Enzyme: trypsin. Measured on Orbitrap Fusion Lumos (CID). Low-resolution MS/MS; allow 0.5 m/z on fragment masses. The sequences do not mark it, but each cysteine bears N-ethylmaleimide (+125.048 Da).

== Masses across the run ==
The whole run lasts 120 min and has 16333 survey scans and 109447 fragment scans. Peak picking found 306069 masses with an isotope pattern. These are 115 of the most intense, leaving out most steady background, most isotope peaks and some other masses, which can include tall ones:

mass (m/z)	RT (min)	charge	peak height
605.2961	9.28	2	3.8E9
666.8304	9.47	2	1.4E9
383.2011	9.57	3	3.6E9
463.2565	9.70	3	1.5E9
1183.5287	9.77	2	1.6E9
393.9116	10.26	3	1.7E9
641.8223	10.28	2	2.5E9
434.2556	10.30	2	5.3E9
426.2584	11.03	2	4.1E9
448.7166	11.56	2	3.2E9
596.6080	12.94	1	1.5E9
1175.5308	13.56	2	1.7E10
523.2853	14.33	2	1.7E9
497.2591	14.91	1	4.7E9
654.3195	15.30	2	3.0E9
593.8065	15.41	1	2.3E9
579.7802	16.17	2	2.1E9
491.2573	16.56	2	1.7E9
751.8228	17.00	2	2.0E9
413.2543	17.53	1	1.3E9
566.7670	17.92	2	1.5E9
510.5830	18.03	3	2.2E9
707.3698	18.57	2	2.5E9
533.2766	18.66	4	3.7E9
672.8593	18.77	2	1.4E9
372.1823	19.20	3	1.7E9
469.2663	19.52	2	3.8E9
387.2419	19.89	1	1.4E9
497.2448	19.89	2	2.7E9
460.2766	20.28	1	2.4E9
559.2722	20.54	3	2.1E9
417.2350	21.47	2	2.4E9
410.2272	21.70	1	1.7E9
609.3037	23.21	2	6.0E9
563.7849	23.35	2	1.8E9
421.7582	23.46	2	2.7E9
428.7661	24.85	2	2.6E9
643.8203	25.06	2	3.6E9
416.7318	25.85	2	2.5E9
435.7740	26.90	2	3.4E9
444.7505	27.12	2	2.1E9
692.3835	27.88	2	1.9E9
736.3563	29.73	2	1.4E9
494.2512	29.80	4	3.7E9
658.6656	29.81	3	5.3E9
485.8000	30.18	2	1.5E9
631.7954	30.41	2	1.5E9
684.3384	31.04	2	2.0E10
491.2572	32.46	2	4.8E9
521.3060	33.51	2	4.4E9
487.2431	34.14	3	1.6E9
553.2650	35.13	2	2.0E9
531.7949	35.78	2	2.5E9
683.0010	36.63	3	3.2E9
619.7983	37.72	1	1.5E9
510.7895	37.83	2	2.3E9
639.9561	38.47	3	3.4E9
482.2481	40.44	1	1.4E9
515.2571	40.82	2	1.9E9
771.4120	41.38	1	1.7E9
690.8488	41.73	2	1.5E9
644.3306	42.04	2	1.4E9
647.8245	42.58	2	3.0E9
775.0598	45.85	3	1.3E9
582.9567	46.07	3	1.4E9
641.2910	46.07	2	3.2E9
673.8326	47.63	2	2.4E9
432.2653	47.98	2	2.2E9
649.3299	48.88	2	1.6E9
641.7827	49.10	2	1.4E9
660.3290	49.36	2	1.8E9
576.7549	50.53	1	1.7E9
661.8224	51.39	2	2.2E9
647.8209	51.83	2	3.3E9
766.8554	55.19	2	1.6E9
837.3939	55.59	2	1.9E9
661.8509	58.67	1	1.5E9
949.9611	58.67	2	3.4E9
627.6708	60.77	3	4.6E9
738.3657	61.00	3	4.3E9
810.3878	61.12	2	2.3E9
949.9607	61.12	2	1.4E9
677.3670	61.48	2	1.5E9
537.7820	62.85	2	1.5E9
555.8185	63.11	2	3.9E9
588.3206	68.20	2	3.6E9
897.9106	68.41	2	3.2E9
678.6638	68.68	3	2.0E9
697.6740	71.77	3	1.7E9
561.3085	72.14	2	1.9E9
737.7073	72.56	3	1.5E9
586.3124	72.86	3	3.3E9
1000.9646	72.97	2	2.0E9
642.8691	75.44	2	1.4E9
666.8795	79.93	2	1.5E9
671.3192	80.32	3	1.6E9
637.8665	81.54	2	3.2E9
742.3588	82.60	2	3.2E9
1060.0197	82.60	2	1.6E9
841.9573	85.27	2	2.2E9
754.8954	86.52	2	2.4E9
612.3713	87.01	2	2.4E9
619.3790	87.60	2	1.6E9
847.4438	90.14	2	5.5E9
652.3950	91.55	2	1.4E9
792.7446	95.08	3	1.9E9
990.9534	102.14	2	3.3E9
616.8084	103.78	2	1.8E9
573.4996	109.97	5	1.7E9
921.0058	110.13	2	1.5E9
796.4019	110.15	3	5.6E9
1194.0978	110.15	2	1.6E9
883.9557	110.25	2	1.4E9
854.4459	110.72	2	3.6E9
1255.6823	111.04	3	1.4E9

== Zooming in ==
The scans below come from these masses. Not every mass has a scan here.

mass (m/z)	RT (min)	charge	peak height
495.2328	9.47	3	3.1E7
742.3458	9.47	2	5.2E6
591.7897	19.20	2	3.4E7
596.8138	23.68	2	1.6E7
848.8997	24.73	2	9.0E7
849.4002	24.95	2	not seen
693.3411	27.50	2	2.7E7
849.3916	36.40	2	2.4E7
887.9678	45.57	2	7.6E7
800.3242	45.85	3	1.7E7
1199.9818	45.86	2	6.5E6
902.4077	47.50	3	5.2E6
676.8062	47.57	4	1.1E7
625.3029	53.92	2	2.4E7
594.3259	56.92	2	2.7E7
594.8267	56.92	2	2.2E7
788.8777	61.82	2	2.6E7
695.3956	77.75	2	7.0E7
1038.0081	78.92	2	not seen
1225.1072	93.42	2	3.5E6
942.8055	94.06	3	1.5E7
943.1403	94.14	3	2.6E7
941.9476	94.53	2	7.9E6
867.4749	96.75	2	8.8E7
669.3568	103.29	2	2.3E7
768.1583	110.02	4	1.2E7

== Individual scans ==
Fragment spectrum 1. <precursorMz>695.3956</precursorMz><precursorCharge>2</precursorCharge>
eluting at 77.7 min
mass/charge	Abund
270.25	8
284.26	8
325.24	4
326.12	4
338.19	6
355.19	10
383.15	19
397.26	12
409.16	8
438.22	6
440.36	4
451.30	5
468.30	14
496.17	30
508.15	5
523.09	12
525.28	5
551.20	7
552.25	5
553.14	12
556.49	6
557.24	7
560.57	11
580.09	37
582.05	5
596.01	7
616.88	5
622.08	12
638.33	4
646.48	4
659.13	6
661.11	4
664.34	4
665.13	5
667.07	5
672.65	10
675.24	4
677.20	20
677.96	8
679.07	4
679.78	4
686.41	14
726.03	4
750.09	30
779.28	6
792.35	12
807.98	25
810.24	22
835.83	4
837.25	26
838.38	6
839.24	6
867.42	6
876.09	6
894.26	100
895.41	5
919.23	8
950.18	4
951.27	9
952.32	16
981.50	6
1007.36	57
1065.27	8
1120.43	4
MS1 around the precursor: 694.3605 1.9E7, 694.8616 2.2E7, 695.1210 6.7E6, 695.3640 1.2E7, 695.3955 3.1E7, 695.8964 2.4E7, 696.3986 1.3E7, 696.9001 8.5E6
ID: VGLILGSGLGNYAR
Posterior probability: 0.99
Also possible: nothing close
Peaks accounted for:
y3 409.16
y4 523.09
y5 580.09
y7 750.09
y8 837.25
y9 894.26
y10 1007.36
y11 1120.43
y11^2 560.57
b4 383.15
b5 496.17
b6 553.14
b9 810.24
b10 867.42
b11 981.50
y6-18 675.24
b9-18 792.35
a4 355.19
a6 525.28
p-18^2 686.41
y8 iso1 838.38
y9 iso1 895.41

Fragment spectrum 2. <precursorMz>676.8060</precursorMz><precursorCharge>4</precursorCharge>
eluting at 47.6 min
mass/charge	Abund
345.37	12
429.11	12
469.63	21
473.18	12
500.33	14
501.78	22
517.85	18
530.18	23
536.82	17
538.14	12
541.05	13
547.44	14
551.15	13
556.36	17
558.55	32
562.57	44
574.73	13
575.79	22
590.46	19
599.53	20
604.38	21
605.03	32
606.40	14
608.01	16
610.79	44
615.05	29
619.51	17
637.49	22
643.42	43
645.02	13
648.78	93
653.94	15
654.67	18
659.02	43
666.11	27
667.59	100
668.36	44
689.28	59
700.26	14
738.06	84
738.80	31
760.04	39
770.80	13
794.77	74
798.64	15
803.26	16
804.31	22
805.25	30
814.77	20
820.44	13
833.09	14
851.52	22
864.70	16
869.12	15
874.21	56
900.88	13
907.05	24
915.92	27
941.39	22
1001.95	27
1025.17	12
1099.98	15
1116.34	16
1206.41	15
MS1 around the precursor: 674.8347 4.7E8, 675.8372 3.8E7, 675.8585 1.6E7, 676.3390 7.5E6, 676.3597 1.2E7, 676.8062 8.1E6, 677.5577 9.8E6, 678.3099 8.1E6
ID: DIHHYGNTPYYNLNQNASEYYK
Posterior probability: 0.99
Also possible: nothing close
Peaks accounted for:
y3 473.18
y5 689.28
y6 760.04
y7 874.21
y8^2 501.78
y9^2 558.55
b5 666.11
b8^2 469.63
b10^2 599.53
b12^2 738.06
b13^2 794.77
b15^2 915.92
y9 or b19^2 1116.34

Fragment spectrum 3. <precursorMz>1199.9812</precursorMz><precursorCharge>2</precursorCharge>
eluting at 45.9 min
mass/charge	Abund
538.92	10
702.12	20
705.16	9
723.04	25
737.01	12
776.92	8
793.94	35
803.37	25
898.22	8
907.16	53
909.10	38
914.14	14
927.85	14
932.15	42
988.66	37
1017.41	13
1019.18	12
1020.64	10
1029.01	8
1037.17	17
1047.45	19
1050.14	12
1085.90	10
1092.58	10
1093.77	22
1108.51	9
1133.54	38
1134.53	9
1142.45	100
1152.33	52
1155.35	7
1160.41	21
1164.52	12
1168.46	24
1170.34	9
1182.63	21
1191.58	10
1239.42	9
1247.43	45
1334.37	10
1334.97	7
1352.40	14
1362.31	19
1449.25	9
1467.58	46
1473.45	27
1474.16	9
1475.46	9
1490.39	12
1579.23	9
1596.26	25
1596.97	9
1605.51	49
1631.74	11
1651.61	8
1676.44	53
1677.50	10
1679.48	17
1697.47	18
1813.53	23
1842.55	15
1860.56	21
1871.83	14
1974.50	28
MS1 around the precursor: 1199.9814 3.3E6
ID: DGYSYHADQDSLDETYNDYK
Posterior probability: 0.99
Also possible: nothing close
Peaks accounted for:
y4 538.92
y5 702.12
y7 932.15
y8 1047.45
y9 1160.41
y10 1247.43
y11 1362.31
y12 1490.39
y13 1605.51
y14 1676.44
y15 1813.53
y15^2 907.16
y16^2 988.66
y19^2 1142.45
b6 723.04
b7 793.94
b8 909.10
b9 1037.17
b10 1152.33
b11 1239.42
b12 1352.40
b13 1467.58
b14 1596.26
b15 1697.47
b16 1860.56
b17 1974.50
y7-18 914.14
y8-18 1029.01
y12-17 1473.45
y15-18^2 898.22
y19-18^2 1133.54
b6-18 705.16
b9-18 1019.18
b12-18 1334.37
b13-18 1449.25
b14-17 1579.23
b15-18 1679.48
b16-18 1842.55
y13^2 or y6 803.37
p-17^2 1191.58
y14 iso1 1677.50

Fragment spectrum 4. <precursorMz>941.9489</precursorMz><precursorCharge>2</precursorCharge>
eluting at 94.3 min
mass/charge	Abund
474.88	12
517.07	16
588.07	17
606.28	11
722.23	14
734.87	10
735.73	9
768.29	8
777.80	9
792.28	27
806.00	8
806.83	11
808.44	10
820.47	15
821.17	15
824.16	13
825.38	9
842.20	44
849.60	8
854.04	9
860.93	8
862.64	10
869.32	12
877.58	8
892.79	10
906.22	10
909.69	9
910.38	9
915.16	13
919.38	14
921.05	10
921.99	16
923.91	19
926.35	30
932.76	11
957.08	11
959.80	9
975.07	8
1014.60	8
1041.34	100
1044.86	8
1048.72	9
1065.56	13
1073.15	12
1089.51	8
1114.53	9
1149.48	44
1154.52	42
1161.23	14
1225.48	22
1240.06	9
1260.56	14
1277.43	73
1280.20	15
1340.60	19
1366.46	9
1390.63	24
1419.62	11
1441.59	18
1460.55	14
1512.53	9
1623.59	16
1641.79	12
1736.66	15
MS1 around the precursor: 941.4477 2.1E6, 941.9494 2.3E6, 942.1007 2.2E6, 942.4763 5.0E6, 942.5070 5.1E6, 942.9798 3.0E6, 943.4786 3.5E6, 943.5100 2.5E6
ID: EISYIQCEGFAAGELK
Posterior probability: 0.99
Also possible: nothing close
Peaks accounted for:
y5 517.07
y8 792.28
y10 1149.48
y11 1277.43
y12 1390.63
y15^2 877.58
b5 606.28
b11 1366.46
b14 1623.59
b15 1736.66
y6 or b5-18 588.07
p-18^2 932.76

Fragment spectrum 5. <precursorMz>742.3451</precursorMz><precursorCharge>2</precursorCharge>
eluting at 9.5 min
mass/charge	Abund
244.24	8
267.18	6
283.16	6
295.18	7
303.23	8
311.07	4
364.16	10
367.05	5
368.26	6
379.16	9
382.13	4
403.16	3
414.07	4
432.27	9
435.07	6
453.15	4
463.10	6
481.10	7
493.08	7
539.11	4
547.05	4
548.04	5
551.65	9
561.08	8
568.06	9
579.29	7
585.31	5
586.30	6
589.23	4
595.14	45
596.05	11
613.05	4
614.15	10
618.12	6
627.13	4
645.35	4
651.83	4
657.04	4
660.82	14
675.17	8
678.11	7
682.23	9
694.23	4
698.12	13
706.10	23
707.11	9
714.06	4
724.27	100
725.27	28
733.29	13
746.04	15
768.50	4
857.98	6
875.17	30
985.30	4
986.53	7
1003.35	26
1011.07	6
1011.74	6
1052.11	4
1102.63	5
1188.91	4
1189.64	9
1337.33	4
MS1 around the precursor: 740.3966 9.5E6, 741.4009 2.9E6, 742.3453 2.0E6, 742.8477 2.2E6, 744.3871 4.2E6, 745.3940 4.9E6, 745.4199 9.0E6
ID: YMSVQEANEERK
Posterior probability: 0.99
Also possible: nothing close
Peaks accounted for:
y2 303.23
y3 432.27
y4 561.08
y5 675.17
y6 746.04
y7 875.17
y8 1003.35
y9^2 551.65
y10 1189.64
y10^2 595.14
y11^2 660.82
b3 382.13
b4 481.10
b9 1052.11
b11 1337.33
y3-18 414.07
y8-18 985.30
b3-18 364.16
b4-18 463.10
a4 453.15
p-18^2 733.29

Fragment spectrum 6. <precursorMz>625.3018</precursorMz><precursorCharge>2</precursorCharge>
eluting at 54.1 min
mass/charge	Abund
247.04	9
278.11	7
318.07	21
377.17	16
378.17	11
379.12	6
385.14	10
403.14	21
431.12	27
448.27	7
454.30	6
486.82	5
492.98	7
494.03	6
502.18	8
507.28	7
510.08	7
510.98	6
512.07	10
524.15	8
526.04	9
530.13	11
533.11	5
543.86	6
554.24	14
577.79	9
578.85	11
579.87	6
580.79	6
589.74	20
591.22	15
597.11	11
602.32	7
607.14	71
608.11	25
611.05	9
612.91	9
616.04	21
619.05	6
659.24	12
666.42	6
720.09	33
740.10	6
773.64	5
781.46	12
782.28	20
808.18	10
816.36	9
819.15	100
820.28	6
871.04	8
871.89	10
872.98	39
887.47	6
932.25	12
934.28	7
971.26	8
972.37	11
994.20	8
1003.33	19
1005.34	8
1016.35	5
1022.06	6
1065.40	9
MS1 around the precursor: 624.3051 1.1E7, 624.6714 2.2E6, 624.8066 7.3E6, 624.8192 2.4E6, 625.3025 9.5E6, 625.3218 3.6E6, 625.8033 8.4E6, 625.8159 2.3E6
ID: MDAIVEDLESK
Posterior probability: 0.99
Also possible: nothing close
Peaks accounted for:
y5 591.22
y6 720.09
y7 819.15
y8 932.25
y9 1003.33
b2 247.04
b3 318.07
b4 431.12
b5 530.13
b6 659.24
b8 887.47
b9 1016.35
b5-18 512.07
a4 403.14
y9^2 or a5 502.18
p-18^2 616.04
y7 iso1 820.28

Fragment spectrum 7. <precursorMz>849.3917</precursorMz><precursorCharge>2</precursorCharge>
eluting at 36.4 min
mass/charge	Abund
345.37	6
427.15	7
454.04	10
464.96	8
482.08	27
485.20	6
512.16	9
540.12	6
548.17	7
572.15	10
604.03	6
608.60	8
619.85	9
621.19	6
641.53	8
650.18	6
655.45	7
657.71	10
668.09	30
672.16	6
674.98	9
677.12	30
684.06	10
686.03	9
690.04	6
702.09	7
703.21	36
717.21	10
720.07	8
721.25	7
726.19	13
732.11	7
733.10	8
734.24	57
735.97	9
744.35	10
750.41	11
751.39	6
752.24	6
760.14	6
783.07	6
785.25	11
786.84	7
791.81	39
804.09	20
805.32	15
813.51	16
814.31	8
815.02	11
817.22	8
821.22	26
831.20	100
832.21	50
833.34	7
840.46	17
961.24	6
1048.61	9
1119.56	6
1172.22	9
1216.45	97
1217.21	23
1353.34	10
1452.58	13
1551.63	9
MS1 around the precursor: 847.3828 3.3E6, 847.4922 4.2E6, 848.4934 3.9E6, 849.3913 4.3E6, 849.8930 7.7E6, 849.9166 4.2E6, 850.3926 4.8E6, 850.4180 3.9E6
ID: N[Deamidated]DNHPASEETWAVVK
Posterior probability: 0.98
Also possible: nothing close
Peaks accounted for:
y6 703.21
y8 961.24
y9 1048.61
y10 1119.56
y11 1216.45
y11^2 608.60
y13^2 734.24
y14^2 791.81
b4 482.08
b6 650.18
b12 1353.34
b13 1452.58
b14 1551.63
b4-17 464.96
b7-17 720.07
a4 454.04
y12^2 or b12^2 677.12
p-18^2 840.46

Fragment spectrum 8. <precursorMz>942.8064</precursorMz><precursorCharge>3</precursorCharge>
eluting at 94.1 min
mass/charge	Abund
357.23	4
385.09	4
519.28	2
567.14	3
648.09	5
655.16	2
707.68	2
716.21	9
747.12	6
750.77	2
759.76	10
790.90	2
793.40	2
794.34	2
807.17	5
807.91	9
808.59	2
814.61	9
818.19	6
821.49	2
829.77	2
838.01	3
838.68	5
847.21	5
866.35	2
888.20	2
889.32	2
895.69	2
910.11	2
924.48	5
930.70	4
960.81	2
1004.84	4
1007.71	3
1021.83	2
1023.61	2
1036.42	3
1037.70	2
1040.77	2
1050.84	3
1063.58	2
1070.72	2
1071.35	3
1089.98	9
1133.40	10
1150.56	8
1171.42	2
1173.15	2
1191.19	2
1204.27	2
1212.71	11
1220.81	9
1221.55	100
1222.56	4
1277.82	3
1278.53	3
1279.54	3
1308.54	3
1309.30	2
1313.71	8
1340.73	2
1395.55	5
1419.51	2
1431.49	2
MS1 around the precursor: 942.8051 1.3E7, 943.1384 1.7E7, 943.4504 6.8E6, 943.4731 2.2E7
ID: VTAIPEGFHVVGTSPNSPFAAVENTER
Posterior probability: 0.99
Also possible: nothing close
Peaks accounted for:
y5 648.09
y7 818.19
y8 889.32
y9 1036.42
y10 1133.40
y13 1431.49
y13^2 716.21
y14^2 759.76
y17^2 888.20
y23^2 1221.55
y23^3 814.61
y25^2 1313.71
b4 385.09
b11 1150.56
b13 1308.54
b14 1395.55
b17^2 847.21
b20^2 1004.84
b22^2 1089.98
y23-18^2 1212.71

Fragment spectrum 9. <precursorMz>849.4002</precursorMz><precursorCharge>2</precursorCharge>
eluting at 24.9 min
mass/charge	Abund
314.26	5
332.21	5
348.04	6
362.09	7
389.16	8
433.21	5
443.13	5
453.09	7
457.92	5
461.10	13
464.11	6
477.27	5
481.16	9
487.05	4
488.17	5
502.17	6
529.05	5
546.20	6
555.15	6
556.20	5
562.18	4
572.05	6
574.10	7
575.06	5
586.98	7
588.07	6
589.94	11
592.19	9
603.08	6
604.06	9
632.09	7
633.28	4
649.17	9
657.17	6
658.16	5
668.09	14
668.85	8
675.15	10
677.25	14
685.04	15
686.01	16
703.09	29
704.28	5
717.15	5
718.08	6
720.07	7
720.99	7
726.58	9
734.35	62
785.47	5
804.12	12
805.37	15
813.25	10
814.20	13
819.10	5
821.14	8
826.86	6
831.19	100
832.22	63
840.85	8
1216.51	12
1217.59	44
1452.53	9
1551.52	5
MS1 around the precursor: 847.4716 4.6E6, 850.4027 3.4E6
ID: NDNHPASEETWAVVK picked at isotope +1
Posterior probability: 0.99
Also possible: nothing close
Peaks accounted for:
y6 703.09
y11 1216.51
y12^2 677.25
y13^2 734.35
b4 481.16
b6 649.17
b13^2 726.58
b4-17 464.11
b6-17 632.09
b7-18 718.08
a4 453.09
y6 iso1 704.28

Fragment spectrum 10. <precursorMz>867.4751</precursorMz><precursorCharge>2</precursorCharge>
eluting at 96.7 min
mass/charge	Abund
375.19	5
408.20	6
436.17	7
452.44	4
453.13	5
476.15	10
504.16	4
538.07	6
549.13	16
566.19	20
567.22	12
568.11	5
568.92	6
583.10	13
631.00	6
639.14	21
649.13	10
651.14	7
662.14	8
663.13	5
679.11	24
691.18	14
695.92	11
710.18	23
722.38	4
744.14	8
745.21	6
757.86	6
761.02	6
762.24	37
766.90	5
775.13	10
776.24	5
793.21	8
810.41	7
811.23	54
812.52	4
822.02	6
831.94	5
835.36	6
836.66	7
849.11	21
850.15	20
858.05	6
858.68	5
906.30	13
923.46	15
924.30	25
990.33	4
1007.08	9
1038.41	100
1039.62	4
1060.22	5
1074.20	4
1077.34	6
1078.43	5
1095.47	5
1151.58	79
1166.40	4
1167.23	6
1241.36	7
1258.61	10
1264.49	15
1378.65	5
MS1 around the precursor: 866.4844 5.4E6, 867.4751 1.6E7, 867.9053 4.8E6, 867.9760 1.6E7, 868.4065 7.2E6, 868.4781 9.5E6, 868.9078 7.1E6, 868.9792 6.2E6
ID: ALGNNLINLTAYTEVK
Posterior probability: 0.99
Also possible: nothing close
Peaks accounted for:
y3 375.19
y4 476.15
y5 639.14
y6 710.18
y7 811.23
y8 924.30
y9 1038.41
y10 1151.58
y11 1264.49
y12 1378.65
y14^2 775.13
y15^2 831.94
b6 583.10
b8 810.41
b9 923.46
b11 1095.47
b12 1258.61
b5-17 453.13
b6-17 566.19
b7-17 679.11
b11-18 1077.34
b9-17 or y8-18 906.30

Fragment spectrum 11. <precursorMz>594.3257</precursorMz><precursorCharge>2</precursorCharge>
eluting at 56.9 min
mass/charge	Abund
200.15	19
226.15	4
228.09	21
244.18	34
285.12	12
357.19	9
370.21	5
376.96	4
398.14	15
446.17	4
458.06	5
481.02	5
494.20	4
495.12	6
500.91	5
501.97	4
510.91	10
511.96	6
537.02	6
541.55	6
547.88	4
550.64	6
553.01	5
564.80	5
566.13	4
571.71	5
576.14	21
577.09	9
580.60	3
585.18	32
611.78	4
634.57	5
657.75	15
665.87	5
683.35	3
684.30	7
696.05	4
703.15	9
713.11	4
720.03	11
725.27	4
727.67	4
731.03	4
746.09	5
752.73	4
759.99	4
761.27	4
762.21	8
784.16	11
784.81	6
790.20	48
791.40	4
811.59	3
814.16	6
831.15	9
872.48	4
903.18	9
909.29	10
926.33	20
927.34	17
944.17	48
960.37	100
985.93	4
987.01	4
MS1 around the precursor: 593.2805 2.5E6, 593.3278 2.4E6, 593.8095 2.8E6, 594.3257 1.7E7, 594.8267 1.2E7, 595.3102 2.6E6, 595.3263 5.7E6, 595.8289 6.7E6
ID: NIGISNMTIPK
Posterior probability: 0.99
Also possible: nothing close
Peaks accounted for:
y2 244.18
y3 357.19
y4 458.06
y6 703.15
y7 790.20
y8 903.18
y9 960.37
b2 228.09
b3 285.12
b4 398.14
b8 831.15
b9 944.17
b7-17 713.11
b8-17 814.16
b9-18 926.33
a2 200.15
a4 370.21
p-18^2 585.18

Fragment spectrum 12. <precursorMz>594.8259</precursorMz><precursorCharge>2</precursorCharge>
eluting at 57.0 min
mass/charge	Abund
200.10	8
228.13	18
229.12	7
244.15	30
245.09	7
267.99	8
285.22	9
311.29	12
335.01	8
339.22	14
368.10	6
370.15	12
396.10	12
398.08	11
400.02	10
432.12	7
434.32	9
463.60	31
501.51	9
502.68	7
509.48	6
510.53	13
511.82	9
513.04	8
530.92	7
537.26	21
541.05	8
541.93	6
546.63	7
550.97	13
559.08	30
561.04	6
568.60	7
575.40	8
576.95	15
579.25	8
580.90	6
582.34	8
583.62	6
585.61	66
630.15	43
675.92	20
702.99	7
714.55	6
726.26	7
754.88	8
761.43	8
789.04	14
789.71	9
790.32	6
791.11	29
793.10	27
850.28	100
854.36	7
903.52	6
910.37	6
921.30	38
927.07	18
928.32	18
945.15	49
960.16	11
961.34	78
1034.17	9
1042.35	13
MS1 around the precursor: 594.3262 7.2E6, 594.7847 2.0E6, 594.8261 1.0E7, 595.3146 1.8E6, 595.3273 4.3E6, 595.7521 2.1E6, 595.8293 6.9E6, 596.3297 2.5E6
ID: NIGISNMTIPK picked at isotope +1
Posterior probability: 0.65
Also possible: nothing close
Peaks accounted for:
y2 244.15
y7 790.32
y8 903.52
y10^2 537.26
b2 228.13
b3 285.22
b4 398.08
y3-18 339.22
b3-17 267.99
b6-17 582.34
a2 200.10
a4 370.15
p-18^2 585.61

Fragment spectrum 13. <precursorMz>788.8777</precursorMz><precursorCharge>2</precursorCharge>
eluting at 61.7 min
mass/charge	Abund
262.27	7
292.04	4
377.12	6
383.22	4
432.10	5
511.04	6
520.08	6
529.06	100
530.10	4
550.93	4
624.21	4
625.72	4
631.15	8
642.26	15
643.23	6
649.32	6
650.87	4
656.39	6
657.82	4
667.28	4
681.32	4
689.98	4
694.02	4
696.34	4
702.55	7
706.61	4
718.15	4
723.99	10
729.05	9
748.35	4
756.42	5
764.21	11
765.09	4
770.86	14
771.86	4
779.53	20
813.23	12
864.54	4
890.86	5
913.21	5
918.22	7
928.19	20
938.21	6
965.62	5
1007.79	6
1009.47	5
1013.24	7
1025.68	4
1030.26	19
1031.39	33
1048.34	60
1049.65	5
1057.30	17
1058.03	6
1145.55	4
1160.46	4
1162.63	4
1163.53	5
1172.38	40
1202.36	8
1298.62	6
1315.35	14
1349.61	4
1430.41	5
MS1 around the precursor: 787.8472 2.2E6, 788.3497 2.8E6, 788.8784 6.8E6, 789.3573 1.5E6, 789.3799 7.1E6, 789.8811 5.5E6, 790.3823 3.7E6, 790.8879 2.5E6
ID: AGYLDEDGNLPGIDK
Posterior probability: 0.99
Also possible: nothing close
Peaks accounted for:
y4 432.10
y5 529.06
y6 642.26
y7 756.42
y8 813.23
y9 928.19
y10 1057.30
y11 1172.38
b3 292.04
b5 520.08
b6 649.32
b7 764.21
b10 1048.34
b11 1145.55
b12 1202.36
b13 1315.35
y5-18 511.04
y6-18 624.21
b6-18 631.15
b9-17 918.22
b10-18 1030.26
b10-17 1031.39
a4 377.12
p-18^2 779.53
y5 iso1 530.10
b7 iso1 765.09

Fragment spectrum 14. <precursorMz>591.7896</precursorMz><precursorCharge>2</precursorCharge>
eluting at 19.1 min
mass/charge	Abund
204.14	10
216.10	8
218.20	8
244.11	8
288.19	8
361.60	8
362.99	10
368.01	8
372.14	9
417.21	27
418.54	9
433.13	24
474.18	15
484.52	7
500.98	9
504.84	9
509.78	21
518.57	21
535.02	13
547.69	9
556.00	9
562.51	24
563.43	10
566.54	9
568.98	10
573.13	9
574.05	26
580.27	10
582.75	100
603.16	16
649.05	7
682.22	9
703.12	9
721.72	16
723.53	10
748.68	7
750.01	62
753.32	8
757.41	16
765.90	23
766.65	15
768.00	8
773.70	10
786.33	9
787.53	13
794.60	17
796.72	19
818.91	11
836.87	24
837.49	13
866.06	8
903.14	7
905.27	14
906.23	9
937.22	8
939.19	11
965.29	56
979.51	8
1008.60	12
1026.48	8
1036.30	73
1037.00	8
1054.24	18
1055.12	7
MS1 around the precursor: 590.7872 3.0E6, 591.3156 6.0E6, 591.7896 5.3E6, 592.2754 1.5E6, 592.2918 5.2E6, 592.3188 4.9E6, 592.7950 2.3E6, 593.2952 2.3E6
ID: RMEWFSQAK
Posterior probability: 0.99
Also possible: nothing close
Peaks accounted for:
y2 218.20
y4 433.13
y5 580.27
y8 1026.48
b2 288.19
b3 417.21
b4 603.16
b5 750.01
b7 965.29
b8 1036.30
a7 937.22
p-18^2 582.75

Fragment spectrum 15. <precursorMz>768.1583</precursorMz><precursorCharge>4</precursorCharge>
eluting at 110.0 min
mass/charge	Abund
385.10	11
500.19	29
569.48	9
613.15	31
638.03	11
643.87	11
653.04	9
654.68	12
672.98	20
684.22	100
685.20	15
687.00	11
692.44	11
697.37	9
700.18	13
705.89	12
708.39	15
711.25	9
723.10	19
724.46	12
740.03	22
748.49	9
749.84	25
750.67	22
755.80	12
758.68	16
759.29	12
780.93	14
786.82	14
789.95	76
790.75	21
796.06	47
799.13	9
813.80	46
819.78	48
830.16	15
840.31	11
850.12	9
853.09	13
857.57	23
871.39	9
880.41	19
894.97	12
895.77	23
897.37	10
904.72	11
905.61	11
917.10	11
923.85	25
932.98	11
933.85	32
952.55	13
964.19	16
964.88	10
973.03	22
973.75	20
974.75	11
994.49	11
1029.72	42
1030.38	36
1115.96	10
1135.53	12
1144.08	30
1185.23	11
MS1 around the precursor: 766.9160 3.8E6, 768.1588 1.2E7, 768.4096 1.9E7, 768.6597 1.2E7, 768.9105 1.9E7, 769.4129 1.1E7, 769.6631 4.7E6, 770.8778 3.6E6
ID: FALHTLPSGVFYSHTTSVIGNGVALDIPR
Posterior probability: 0.99
Also possible: nothing close
Peaks accounted for:
y3 385.10
y4 500.19
y5 613.15
y6 684.22
y8 840.31
b15^2 830.16
b16^2 880.41
b17^2 923.85
b18^2 973.75
b19^2 1029.72
b22^2 1144.08
b23^3 796.06
b24^3 819.78
y6 iso1 685.20

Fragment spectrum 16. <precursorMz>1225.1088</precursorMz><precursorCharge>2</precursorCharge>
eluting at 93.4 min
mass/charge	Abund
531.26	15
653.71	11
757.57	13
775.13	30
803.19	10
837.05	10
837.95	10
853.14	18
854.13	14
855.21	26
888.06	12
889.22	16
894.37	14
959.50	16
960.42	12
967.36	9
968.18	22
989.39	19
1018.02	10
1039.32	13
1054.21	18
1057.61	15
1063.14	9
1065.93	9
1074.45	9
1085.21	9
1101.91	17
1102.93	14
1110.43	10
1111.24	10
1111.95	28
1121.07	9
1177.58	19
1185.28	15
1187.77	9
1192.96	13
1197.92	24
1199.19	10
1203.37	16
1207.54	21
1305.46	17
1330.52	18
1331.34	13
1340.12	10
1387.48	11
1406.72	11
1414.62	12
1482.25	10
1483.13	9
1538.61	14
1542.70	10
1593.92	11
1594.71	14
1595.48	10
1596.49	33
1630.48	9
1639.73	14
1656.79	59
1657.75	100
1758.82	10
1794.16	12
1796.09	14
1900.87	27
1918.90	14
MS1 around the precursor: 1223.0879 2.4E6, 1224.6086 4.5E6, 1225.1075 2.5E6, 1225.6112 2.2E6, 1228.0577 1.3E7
ID: YGLNTGGEPTQGAGSVAMLITADPK picked at isotope +1
Posterior probability: 0.90
Also possible: nothing close
Peaks accounted for:
y5 531.26
y9 959.50
y14 1330.52
y17 1656.79
b9 889.22
b20-17 1900.87
b17-18 or y16-17 1542.70
y9 iso1 960.42
y14 iso1 1331.34

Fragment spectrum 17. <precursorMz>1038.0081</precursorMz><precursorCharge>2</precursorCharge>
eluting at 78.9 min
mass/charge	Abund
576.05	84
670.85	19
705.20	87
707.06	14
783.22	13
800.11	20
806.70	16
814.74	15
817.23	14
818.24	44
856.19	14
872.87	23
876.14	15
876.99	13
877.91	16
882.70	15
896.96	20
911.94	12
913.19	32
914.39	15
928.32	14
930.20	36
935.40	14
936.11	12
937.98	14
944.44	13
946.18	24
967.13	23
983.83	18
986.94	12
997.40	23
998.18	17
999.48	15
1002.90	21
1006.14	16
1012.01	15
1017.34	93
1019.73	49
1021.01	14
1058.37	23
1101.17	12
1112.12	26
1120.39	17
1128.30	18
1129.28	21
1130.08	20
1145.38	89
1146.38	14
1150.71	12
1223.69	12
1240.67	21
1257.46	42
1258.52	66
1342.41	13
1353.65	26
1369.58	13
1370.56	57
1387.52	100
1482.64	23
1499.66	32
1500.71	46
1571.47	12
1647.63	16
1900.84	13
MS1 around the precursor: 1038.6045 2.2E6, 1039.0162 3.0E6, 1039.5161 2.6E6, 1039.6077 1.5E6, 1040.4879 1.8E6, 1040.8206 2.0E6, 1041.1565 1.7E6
ID: ANQNFLELQAQLEGTENR
Posterior probability: 0.99
Also possible: nothing close
Peaks accounted for:
y5 576.05
y6 705.20
y7 818.24
y8 946.18
y9 1017.34
y10 1145.38
y11 1258.52
y12 1387.52
y13 1500.71
y14 1647.63
b7 817.23
b8 930.20
b9 1058.37
b10 1129.28
b11 1257.46
b12 1370.56
b13 1499.66
b17 1900.84
y8-18 928.32
b7-17 800.11
y13-18 or b13-17 1482.64
y10 iso1 1146.38

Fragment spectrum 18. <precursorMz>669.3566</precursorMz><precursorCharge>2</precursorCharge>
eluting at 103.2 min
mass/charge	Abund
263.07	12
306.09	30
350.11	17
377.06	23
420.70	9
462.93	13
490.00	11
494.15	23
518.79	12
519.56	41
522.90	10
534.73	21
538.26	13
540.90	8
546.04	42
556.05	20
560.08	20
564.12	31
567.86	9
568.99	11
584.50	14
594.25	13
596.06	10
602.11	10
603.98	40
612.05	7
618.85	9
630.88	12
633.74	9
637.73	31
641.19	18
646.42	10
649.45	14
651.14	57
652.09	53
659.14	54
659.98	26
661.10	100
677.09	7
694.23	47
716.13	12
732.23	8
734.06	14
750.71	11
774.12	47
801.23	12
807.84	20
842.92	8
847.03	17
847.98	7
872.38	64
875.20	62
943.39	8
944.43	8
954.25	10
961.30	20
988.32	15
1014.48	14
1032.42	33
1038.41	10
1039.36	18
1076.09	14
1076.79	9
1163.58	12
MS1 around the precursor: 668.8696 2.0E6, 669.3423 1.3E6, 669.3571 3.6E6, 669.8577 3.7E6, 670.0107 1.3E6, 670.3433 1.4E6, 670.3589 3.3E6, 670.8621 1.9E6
ID: AFMLTIGNLAMR
Posterior probability: 0.99
Also possible: nothing close
Peaks accounted for:
y2 306.09
y3 377.06
y4 490.00
y5 603.98
y6 661.10
y7 774.12
y8 875.20
y9 988.32
y10^2 560.08
y11^2 633.74
b3 350.11
b4 462.93
b5 564.12
b6 677.09
b7 734.06
b9 961.30
b10 1032.42
b11 1163.58
b5-18 546.04
b6-18 659.14
b7-18 716.13
b9-18 943.39
b9-17 944.43
b10-18 1014.48
b6-18 iso1 659.98

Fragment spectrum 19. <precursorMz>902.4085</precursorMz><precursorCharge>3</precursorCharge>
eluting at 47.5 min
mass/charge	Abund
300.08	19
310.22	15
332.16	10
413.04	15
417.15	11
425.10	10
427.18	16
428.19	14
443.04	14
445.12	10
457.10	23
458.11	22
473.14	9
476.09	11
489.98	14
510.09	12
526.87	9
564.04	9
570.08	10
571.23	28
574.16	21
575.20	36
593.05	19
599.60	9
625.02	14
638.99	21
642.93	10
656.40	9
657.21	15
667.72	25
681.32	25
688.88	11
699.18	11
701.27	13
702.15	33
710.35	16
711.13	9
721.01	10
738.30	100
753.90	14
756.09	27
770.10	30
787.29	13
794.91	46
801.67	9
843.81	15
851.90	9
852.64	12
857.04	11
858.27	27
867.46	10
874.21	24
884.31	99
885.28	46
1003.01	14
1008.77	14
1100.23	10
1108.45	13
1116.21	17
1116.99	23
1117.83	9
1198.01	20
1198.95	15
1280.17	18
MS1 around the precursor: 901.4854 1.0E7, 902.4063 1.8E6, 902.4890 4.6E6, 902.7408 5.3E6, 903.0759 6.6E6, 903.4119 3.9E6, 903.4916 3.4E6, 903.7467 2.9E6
ID: DIHHYGNTPYYNLNQNASEYYK picked at isotope +1
Posterior probability: 0.90
Also possible: nothing close
Peaks accounted for:
y2 310.22
y3 473.14
y7 874.21
y12^2 753.90
y14^2 884.31
b10^2 599.60
b11^2 681.32
b12^2 738.30
b13^2 794.91
b14^2 851.90
b17^2 1008.77
b20^2 1198.01
y9 or b19^2 1116.21

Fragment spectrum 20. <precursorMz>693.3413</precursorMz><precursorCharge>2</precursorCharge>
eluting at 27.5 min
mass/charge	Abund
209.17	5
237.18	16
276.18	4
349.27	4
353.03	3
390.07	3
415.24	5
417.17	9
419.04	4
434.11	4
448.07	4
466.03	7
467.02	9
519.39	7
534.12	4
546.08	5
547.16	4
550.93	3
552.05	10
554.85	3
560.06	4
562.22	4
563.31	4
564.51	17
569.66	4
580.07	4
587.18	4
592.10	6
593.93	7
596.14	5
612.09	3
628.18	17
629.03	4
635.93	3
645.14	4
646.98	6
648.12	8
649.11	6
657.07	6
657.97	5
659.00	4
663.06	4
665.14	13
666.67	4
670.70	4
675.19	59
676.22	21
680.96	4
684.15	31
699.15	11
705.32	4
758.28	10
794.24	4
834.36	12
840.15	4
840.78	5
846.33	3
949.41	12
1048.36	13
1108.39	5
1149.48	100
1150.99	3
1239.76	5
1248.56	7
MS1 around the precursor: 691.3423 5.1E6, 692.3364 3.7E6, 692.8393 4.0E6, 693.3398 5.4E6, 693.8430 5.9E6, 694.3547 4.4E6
ID: HVTVDEINEAMK
Posterior probability: 0.99
Also possible: nothing close
Peaks accounted for:
y3 349.27
y5 592.10
y6 705.32
y7 834.36
y8 949.41
y9 1048.36
y10 1149.48
y11 1248.56
b2 237.18
b5 552.05
b7 794.24
b10 1108.39
b4-18 419.04
b5-18 534.12
a2 209.17
p-18^2 684.15

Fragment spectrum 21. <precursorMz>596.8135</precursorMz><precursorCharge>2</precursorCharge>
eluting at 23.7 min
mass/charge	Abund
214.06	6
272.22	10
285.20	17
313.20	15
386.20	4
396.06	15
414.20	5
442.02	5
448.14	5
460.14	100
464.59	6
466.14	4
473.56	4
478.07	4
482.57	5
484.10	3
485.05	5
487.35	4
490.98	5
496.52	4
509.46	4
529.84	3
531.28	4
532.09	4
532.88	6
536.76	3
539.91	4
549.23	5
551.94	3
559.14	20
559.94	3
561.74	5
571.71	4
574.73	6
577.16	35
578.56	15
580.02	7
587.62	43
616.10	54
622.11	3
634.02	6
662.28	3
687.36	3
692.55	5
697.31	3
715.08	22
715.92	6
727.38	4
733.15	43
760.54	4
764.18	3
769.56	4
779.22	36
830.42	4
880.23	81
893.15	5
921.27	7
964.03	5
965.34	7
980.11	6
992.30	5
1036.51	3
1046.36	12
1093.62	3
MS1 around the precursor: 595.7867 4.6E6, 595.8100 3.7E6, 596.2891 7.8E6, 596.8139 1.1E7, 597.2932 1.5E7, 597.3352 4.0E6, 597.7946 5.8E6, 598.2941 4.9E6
ID: VGGVTYGVPSEK
Posterior probability: 0.99
Also possible: nothing close
Peaks accounted for:
y4 460.14
y5 559.14
y6 616.10
y7 779.22
y8 880.23
y10 1036.51
b3 214.06
b4 313.20
b5 414.20
b6 577.16
b7 634.02
b8 733.15
b9 830.42
b11 1046.36
y4-18 442.02
b5-18 396.06
b8-18 715.08
a4 285.20
a5 386.20
p-18^2 587.62
y5 iso1 559.94
b8-18 iso1 715.92

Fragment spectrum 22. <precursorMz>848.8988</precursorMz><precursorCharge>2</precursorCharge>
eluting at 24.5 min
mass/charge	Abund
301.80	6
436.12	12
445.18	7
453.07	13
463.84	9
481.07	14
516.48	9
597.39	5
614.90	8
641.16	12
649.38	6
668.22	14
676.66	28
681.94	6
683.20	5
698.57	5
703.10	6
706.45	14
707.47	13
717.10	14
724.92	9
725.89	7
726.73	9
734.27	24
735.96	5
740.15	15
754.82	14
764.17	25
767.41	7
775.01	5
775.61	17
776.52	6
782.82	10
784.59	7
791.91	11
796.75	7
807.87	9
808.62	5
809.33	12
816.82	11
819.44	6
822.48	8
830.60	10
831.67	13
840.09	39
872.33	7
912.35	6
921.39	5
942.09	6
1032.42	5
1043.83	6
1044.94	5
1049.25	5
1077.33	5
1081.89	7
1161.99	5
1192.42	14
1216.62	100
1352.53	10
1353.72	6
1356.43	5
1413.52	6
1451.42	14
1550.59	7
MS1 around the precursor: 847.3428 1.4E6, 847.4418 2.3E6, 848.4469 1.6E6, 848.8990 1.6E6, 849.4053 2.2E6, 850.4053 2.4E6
Relative to scan 7, the neutral mass is about 0.99 Da lighter. Shared peaks include that scan's y11, y13^2 and y14^2.
ID: NDNHPASEETWAVVK
Posterior probability: 0.98
Also possible: nothing close
Peaks accounted for:
y11 1216.62
y13^2 734.27
y14^2 791.91
b4 481.07
b6 649.38
b11^2 641.16
b12 1352.53
b13 1451.42
b14 1550.59
y14-18^2 782.82
b10-18 1077.33
a4 453.07
p-18^2 840.09

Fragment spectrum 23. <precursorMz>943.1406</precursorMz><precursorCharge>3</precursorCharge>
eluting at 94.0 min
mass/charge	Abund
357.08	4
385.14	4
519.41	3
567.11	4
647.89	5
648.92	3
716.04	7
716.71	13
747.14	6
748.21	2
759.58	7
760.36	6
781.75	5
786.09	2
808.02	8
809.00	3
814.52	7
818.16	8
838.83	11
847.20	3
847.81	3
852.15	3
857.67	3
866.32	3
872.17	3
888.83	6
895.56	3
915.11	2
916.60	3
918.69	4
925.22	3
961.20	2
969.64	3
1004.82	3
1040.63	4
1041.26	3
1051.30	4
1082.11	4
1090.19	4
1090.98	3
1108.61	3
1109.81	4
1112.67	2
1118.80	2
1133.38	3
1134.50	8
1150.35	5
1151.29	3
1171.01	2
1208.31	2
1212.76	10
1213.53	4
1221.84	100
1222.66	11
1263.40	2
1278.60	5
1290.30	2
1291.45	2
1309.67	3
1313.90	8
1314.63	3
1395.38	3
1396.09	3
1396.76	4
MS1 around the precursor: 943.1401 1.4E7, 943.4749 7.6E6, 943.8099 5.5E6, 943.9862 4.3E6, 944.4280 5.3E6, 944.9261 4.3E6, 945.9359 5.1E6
ID: VTAIPEGFHVVGTSPNSPFAAVENTER picked at isotope +1
Posterior probability: 0.99
Also possible: nothing close
Peaks accounted for:
y6 747.14
y7 818.16
y10 1133.38
y13^2 716.71
y16^2 838.83
y23^2 1221.84
y25^2 1313.90
b4 385.14
b10 1051.30
b11 1150.35
b14 1395.38
b17^2 847.20
b20^2 1004.82
y23-18^2 or y23-17^2 1212.76
y6 iso1 748.21
b11 iso1 1151.29

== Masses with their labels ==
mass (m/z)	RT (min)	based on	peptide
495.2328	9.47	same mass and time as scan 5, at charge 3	YMSVQEANEERK
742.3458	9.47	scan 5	YMSVQEANEERK
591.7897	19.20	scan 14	RMEWFSQAK
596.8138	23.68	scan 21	VGGVTYGVPSEK
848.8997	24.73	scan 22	NDNHPASEETWAVVK
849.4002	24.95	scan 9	NDNHPASEETWAVVK picked at isotope +1
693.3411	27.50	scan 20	HVTVDEINEAMK
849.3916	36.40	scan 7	N[Deamidated]DNHPASEETWAVVK
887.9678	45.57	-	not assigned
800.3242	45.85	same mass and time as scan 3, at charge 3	DGYSYHADQDSLDETYNDYK
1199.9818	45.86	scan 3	DGYSYHADQDSLDETYNDYK
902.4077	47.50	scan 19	DIHHYGNTPYYNLNQNASEYYK picked at isotope +1
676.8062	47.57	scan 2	DIHHYGNTPYYNLNQNASEYYK
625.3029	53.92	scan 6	MDAIVEDLESK
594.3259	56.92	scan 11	NIGISNMTIPK
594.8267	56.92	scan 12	NIGISNMTIPK picked at isotope +1 (uncertain)
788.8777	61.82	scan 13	AGYLDEDGNLPGIDK
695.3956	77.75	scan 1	VGLILGSGLGNYAR
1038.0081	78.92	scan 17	ANQNFLELQAQLEGTENR
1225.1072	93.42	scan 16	YGLNTGGEPTQGAGSVAMLITADPK picked at isotope +1
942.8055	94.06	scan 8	VTAIPEGFHVVGTSPNSPFAAVENTER
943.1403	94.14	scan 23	VTAIPEGFHVVGTSPNSPFAAVENTER picked at isotope +1
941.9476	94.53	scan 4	EISYIQCEGFAAGELK
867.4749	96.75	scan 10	ALGNNLINLTAYTEVK
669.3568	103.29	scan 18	AFMLTIGNLAMR
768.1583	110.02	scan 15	FALHTLPSGVFYSHTTSVIGNGVALDIPR